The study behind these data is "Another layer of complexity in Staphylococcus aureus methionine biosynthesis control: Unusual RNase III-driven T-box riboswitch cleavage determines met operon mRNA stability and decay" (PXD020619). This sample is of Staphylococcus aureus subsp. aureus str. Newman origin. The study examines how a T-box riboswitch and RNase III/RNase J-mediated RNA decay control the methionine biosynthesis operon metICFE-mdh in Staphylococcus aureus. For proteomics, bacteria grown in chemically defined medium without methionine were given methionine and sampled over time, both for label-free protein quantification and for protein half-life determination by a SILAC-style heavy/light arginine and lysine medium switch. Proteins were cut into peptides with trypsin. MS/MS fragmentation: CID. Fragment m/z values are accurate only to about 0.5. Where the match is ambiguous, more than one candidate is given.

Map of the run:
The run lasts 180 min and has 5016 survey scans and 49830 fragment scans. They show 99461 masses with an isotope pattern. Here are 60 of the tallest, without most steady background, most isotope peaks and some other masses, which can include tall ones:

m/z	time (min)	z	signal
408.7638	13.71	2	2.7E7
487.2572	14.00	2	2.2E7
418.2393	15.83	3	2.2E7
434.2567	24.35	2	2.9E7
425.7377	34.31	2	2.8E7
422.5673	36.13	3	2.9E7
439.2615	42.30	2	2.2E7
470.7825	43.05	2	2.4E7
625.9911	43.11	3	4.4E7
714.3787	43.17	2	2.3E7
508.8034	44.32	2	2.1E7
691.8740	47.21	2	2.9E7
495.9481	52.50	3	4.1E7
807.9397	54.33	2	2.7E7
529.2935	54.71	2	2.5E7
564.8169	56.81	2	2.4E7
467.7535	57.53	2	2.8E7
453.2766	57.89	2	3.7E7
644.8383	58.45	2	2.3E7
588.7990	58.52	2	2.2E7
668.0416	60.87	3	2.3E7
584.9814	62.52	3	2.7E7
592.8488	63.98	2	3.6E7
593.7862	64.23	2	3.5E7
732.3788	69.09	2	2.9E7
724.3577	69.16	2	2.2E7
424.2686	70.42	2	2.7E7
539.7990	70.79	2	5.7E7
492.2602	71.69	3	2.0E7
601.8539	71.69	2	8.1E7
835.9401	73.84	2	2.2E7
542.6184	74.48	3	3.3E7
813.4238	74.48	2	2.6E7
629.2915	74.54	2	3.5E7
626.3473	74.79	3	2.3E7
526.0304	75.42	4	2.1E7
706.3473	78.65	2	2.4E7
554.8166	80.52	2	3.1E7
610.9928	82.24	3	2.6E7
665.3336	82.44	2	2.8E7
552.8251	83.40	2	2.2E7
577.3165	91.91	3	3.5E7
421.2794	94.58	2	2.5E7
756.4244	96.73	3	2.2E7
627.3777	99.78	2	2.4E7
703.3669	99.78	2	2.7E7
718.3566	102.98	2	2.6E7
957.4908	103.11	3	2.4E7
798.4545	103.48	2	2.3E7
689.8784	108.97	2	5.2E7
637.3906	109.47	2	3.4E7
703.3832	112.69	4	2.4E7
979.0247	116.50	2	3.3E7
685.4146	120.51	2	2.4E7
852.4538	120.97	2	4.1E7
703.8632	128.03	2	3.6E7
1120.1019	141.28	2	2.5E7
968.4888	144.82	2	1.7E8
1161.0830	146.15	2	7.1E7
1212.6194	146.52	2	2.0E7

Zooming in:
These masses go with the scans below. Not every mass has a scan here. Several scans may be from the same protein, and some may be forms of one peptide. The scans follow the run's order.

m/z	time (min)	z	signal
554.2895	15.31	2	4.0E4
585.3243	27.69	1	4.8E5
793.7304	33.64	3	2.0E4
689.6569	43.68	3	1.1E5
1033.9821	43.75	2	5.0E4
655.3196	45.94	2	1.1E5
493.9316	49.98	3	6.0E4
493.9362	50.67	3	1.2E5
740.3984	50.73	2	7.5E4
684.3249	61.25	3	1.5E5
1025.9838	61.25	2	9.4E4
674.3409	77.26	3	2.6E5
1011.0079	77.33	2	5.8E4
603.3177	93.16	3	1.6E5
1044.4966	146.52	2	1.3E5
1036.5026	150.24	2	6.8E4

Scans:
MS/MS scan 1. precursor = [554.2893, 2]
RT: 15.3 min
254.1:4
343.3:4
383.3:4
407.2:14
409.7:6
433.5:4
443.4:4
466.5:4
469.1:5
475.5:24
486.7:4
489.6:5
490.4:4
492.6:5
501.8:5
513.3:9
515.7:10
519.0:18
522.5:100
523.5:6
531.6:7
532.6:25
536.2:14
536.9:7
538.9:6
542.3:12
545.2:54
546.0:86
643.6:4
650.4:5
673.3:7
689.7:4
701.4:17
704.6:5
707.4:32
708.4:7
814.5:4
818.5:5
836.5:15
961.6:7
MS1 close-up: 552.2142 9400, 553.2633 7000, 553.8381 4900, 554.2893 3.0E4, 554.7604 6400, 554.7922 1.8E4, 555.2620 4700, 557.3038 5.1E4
Top hit: ASIEGKDIM(+15.99)K (99%)
Source protein: Leucine--tRNA ligase (leuS, A6QHU1)
Annotated peaks: y4 = 522.5; prec-H2O(2+) = 545.2; y6 = 707.4; y8(2+) = 475.5; y9(2+) = 519.0; b7 = 701.4; y7 = 836.5; y3 = 407.2; y6 iso1 = 708.4; b9 = 961.6; y4 iso1 = 523.5; y5 = 650.4; y7-H2O = 818.5; b3-H2O = 254.1; b4-H2O = 383.3; b8 = 814.5

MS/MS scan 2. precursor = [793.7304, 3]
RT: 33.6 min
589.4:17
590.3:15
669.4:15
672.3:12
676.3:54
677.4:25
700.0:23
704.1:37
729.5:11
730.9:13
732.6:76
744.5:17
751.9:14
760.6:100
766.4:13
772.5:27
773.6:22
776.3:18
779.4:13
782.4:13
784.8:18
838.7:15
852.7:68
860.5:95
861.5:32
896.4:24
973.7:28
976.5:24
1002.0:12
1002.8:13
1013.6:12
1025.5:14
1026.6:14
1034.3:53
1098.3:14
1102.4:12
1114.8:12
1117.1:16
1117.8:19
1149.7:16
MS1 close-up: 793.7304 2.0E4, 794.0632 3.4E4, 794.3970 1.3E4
Top hit: IAKDTSKEEM(+15.99)QEIALSNDNVK (99%)
Source protein: Leucine--tRNA ligase (leuS, A6QHU1)
Annotated peaks: b13(2+) = 760.6; y8 = 860.5; y19(3+) = 732.6; b15(2+) = 852.7; y6 = 676.3; y18(2+) = 1034.3; b12(2+) = 704.1; y8 iso1 = 861.5; y9 = 973.7; y7-NH3 = 772.5; y6 iso1 = 677.4; y17(2+) = 976.5; b7 = 744.5; y5 = 589.4; b10 = 1149.7; b20(2+) = 1117.1; y19(2+) = 1098.3

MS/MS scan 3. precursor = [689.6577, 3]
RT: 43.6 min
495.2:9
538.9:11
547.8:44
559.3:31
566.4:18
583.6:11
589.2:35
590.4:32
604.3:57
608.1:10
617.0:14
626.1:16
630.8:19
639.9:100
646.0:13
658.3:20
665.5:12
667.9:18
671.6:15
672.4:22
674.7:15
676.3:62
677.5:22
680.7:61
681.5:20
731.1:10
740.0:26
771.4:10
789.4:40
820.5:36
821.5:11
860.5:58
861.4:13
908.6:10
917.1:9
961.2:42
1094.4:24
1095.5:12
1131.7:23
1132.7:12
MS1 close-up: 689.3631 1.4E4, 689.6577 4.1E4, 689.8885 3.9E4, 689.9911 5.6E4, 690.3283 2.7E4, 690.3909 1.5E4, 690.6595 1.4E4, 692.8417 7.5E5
Relative to scan 2, the neutral mass is about 312.22 Da lighter. Recurring here: that scan's y5, y6 and y8. Moved by the same mass, divided by the ion's charge: scan 2's b12(2+) to 547.8 (b9(2+) here), b13(2+) to 604.3 (b10(2+) here), b20(2+) to 961.2 (b17(2+) here).
Top hit: DTSKEEM(+15.99)QEIALSNDNVK (90%)
Source protein: Leucine--tRNA ligase (leuS, A6QHU1)
Annotated peaks: b11(2+) = 639.9; y6 = 676.3; y8 = 860.5; b10(2+) = 604.3; b9(2+) = 547.8; b17(2+) = 961.2; y7 = 789.4; y5 = 589.2; b13(2+) = 740.0; b9 = 1094.4; y6 iso1 = 677.5; y6-H2O = 658.3; b11-H2O(2+) = 630.8; y8 iso1 = 861.4; b9 iso1 = 1095.5; b9-H2O(2+) = 538.9; y7-H2O = 771.4; y16-H2O(2+) = 917.1

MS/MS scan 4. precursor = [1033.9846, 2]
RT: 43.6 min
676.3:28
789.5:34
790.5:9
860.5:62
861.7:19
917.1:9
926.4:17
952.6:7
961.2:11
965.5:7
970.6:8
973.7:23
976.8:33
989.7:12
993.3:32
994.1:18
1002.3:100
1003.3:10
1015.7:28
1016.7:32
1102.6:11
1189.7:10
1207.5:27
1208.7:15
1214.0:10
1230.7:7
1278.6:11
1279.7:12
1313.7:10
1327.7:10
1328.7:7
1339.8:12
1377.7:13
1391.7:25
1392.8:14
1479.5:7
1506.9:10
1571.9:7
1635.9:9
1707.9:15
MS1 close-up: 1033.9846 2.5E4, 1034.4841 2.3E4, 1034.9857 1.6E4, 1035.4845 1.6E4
The same neutral mass as scan 3, in a different charge state and at about the same time. Shared peaks include that scan's b17(2+), y6, y7 and y8.
Top hit: DTSKEEM(+15.99)QEIALSNDNVK (99%)
Source protein: Leucine--tRNA ligase (leuS, A6QHU1)
Annotated peaks: y8 = 860.5; y7 = 789.5; y17(2+) = 976.8; y6 = 676.3; b10 = 1207.5; b12 = 1391.7; y9 = 973.7; y8 iso1 = 861.7; b15 = 1707.9; b10 iso1 = 1208.7; b12 iso1 = 1392.8; y12 = 1377.7; b17(2+) = 961.2; y10 = 1102.6; b11 = 1278.6; y13 = 1506.9; y16-H2O(2+) = 917.1; y7 iso1 = 790.5; y14 = 1635.9; b8 = 965.5; y11 = 1230.7

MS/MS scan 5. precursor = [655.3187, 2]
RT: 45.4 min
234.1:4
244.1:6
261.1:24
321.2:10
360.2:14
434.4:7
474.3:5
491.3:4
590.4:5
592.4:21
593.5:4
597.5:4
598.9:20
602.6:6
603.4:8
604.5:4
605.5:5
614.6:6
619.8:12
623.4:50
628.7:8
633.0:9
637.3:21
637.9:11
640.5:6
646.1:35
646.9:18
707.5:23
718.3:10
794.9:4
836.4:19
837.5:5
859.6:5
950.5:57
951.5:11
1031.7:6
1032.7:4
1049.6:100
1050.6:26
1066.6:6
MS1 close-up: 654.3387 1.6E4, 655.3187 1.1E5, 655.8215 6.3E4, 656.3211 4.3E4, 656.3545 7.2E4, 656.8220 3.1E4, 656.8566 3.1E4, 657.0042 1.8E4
Top hit: LM(+15.99)VNEDGTLSSK (99%)
Source protein: Leucine--tRNA ligase (leuS, A6QHU1)
Annotated peaks: y10 = 1049.6; y9 = 950.5; prec-H2O(2+) = 646.1; y10 iso1 = 1050.6; b2 = 261.1; y7 = 707.5; y6 = 592.4; y11(2+) = 598.9; y8 = 836.4; b3 = 360.2; y9 iso1 = 951.5; b6 = 718.3; y3 = 321.2; b5 = 603.4; y4 = 434.4; y10-H2O = 1031.7; b4 = 474.3; y8 iso1 = 837.5; y10-H2O iso1 = 1032.7; y6 iso1 = 593.5; y2 = 234.1

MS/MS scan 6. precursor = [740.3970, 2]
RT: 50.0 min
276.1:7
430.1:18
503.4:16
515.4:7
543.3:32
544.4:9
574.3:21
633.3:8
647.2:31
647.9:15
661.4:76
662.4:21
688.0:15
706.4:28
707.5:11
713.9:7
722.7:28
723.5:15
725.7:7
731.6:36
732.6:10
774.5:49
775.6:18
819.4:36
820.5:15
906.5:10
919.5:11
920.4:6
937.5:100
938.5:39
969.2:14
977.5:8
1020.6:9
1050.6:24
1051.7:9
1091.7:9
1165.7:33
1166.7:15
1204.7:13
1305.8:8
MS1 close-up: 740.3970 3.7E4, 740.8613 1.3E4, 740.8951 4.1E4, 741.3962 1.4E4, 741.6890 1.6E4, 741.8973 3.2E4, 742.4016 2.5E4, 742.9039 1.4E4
Top hit: GEKDIYISASQIR (99%)
Source protein: Transcription termination factor Rho (rho, A0A0H3KHZ8)
Annotated peaks: y8 = 937.5; y6 = 661.4; y7 = 774.5; y8 iso1 = 938.5; prec-H2O(2+) = 731.6; b7 = 819.4; y10 = 1165.7; b5 = 543.3; y11(2+) = 647.2; b6 = 706.4; y9 = 1050.6; y6 iso1 = 662.4; y5 = 574.3; y7 iso1 = 775.6; b4 = 430.1; y4 = 503.4; b7 iso1 = 820.5; y10 iso1 = 1166.7; y8-H2O = 919.5; b6 iso1 = 707.5; b8 = 906.5; y9 iso1 = 1051.7; b5 iso1 = 544.4; b9 = 977.5; b12 = 1305.8; a5 = 515.4

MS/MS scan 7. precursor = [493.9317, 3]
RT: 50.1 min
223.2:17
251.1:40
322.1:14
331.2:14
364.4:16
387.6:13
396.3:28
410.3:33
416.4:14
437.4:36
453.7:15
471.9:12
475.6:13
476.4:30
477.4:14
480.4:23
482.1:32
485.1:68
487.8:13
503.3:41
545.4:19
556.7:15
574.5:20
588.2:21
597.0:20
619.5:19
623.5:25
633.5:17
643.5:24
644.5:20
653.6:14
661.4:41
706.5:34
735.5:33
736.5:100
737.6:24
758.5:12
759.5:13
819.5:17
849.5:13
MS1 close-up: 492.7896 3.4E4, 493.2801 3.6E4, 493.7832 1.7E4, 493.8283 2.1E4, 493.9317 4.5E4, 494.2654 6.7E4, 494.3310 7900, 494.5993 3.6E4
Same neutral mass as scan 6, in a different charge state and at about the same time. Recurring here: scan 6's b6, b7, y4, y5 and y6.
Top hit: GEKDIYISASQIR (99%)
Source protein: Transcription termination factor Rho (rho, A0A0H3KHZ8)
Annotated peaks: y4 = 503.3; y6 = 661.4; b6 = 706.5; b7(2+) = 410.3; y6-H2O = 643.5; b9-H2O(2+) = 480.4; b11(2+) = 597.0; y5 = 574.5; b7 = 819.5; b8(2+) = 453.7; y6(2+) = 331.2; b12(2+) = 653.6; y3 = 416.4; y7(2+) = 387.6

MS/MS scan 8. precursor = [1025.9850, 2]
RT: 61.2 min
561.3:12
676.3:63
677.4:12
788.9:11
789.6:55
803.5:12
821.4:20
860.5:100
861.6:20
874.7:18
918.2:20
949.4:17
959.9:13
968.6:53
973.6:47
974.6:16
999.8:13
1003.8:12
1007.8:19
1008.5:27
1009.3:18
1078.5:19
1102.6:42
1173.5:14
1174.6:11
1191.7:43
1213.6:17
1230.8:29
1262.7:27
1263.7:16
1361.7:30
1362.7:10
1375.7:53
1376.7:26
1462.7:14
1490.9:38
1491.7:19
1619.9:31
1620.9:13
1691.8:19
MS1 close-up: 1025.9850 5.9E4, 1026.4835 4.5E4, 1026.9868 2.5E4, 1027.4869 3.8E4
Against scan 3, the neutral mass is about 16.00 Da lighter. Shared peaks include scan 3's y6, y7 and y8. Shifted by that mass: scan 3's b9 to 1078.5.
Top hit: DTSKEEMQEIALSNDNVK (99%)
Source protein: Leucine--tRNA ligase (leuS, A6QHU1)
Annotated peaks: y8 = 860.5; y6 = 676.3; y7 = 789.6; y17(2+) = 968.6; b12 = 1375.7; y9 = 973.6; b10 = 1191.7; y10 = 1102.6; y13 = 1490.9; y14 = 1619.9; y12 = 1361.7; y11 = 1230.8; b11 = 1262.7; b12 iso1 = 1376.7; b7 = 821.4; y8 iso1 = 861.6; y16(2+) = 918.2; b15 = 1691.8; b9 = 1078.5; y13 iso1 = 1491.7; y15(2+) = 874.7; y11-NH3 = 1213.6; b8 = 949.4; y9 iso1 = 974.6; b11 iso1 = 1263.7; b13 = 1462.7; b10-H2O = 1173.5; y14 iso1 = 1620.9; y6 iso1 = 677.4; b5 = 561.3; b7-H2O = 803.5; b14(2+) = 788.9; y12 iso1 = 1362.7

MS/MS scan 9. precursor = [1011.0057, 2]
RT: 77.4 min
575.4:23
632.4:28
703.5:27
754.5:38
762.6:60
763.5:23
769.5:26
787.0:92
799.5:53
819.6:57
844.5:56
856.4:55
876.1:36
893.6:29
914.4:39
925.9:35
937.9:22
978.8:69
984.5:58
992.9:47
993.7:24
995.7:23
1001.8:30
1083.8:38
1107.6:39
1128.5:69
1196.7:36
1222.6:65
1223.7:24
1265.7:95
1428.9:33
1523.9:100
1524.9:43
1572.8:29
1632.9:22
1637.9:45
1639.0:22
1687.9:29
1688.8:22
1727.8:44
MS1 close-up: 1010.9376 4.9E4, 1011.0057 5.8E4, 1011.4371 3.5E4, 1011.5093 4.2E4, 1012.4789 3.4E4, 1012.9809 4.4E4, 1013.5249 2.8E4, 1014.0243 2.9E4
Top hit: GNVINPDDIVQSHGADTLR (99%)
Source protein: Leucine--tRNA ligase (leuS, A6QHU1)
Annotated peaks: y14 = 1523.9; y14(2+) = 762.6; y9 = 984.5; y15(2+) = 819.6; y8 = 856.4; y15 = 1637.9; y14 iso1 = 1524.9; y10 = 1083.8; y11 = 1196.7; y16(2+) = 876.1; y17(2+) = 925.9; b14-H2O = 1428.9; prec-H2O(2+) = 1001.8; y6 = 632.4; y7 = 769.5; y5 = 575.4; y15 iso1 = 1639.0; b16 = 1632.9

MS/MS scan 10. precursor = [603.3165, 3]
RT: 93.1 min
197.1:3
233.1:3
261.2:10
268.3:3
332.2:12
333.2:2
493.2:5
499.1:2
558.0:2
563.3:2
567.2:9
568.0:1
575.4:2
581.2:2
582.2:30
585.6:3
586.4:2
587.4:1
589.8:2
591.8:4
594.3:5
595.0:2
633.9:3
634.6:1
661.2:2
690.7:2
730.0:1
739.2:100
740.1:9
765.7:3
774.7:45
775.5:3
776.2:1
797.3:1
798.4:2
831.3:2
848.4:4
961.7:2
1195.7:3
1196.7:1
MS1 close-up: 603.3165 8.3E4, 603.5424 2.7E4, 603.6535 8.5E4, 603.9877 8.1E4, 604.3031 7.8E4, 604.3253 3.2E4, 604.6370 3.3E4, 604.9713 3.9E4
Top hit: M(+15.99)LAPIAPHIGEELWSK (99%)
Source protein: Leucine--tRNA ligase (leuS, A6QHU1)
Annotated peaks: y13(2+) = 739.2; y14(2+) = 774.7; b3 = 332.2; b2 = 261.2; y13(3+) = 493.2; y7 = 848.4; y14-H2O(2+) = 765.7; a2 = 233.1; y11(2+) = 633.9; y10 = 1195.7; y10 iso1 = 1196.7

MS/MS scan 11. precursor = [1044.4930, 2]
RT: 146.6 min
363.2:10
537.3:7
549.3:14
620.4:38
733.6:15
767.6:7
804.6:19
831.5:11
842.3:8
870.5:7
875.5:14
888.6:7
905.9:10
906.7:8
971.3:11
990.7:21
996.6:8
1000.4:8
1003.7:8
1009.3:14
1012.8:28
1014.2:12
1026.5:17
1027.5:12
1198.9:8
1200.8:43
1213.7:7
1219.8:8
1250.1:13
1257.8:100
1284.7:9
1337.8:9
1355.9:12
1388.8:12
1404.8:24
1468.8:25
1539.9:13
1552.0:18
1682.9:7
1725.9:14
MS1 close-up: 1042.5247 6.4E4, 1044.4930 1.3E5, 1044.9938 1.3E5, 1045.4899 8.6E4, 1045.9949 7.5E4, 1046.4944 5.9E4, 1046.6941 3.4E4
Top hit: LYEMFM(+15.99)GPLDAAIAWSEK (85%); LYEM(+15.99)FMGPLDAAIAWSEK (10%)
Source protein: Leucine--tRNA ligase (leuS, A6QHU1)
Annotated peaks (top candidate): y12 = 1257.8; y11 = 1200.8; y5 = 620.4; b13 = 1468.8; y13 = 1404.8; y9 = 990.7; y7 = 804.6; y14 = 1552.0; y6 = 733.6; b15 = 1725.9; y8 = 875.5; y4 = 549.3; b14 = 1539.9; b12 = 1355.9; b6 = 831.5; y3 = 363.2; b11 = 1284.7; b12-H2O = 1337.8; y15(2+) = 842.3; y14-H2O(2+) = 767.6; y15 = 1682.9; b4 = 537.3; b10 = 1213.7; b7-H2O = 870.5; b7 = 888.6

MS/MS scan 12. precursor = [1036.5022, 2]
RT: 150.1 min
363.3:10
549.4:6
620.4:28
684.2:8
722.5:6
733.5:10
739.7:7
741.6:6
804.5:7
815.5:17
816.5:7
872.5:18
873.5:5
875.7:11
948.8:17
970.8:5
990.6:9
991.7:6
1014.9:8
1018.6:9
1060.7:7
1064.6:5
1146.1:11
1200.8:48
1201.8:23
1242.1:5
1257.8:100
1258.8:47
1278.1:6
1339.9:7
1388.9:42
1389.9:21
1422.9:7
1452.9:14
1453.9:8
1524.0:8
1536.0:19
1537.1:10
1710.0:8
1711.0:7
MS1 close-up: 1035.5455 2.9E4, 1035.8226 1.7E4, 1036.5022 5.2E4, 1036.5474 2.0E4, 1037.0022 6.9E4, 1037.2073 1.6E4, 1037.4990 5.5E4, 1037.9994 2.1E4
Compared with scan 11, the neutral mass is about 15.98 Da lighter. Shared peaks include that scan's y4, y5, y6, y7, y8, y9, y11 and y12. Moved by the same mass: scan 11's b6 to 815.5, b7 to 872.5, b12 to 1339.9, b13 to 1452.9, b14 to 1524.0.
Top hit: LYEMFMGPLDAAIAWSEK (99%)
Source protein: Leucine--tRNA ligase (leuS, A6QHU1)
Annotated peaks: y12 = 1257.8; y11 = 1200.8; y12 iso1 = 1258.8; y13 = 1388.9; y5 = 620.4; y11 iso1 = 1201.8; y13 iso1 = 1389.9; y14 = 1536.0; b7 = 872.5; b6 = 815.5; b13 = 1452.9; y8 = 875.7; y14 iso1 = 1537.1; y6 = 733.5; y3 = 363.3; y9 = 990.6; b5 = 684.2; b14 = 1524.0; b13 iso1 = 1453.9; b15 = 1710.0; b15 iso1 = 1711.0; b12 = 1339.9; b6 iso1 = 816.5; y7 = 804.5; y4 = 549.4; y9 iso1 = 991.7; b9-H2O = 1064.6; b7 iso1 = 873.5

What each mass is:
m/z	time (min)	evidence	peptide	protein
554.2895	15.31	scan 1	ASIEGKDIM(+15.99)K	leuS
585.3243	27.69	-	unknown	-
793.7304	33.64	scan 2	IAKDTSKEEM(+15.99)QEIALSNDNVK	leuS
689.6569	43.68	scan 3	DTSKEEM(+15.99)QEIALSNDNVK	leuS
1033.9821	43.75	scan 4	DTSKEEM(+15.99)QEIALSNDNVK	leuS
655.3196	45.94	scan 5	LM(+15.99)VNEDGTLSSK	leuS
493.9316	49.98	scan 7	GEKDIYISASQIR	rho
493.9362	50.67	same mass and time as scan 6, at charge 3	GEKDIYISASQIR	rho
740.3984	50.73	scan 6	GEKDIYISASQIR	rho
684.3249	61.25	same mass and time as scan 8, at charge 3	DTSKEEMQEIALSNDNVK	leuS
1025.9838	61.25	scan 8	DTSKEEMQEIALSNDNVK	leuS
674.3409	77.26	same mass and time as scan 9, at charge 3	GNVINPDDIVQSHGADTLR	leuS
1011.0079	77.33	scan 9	GNVINPDDIVQSHGADTLR	leuS
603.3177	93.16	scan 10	M(+15.99)LAPIAPHIGEELWSK	leuS
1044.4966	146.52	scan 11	LYEMFM(+15.99)GPLDAAIAWSEK (site uncertain)	leuS
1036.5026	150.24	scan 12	LYEMFMGPLDAAIAWSEK	leuS

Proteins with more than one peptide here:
- Scans 1, 2, 3, 4, 5, 8, 9, 10, 11 and 12: 7 peptides of Leucine--tRNA ligase (leuS, A6QHU1). These scans cover residues 583-619, 634-645, 705-720 and 761-791 of its 805 residues.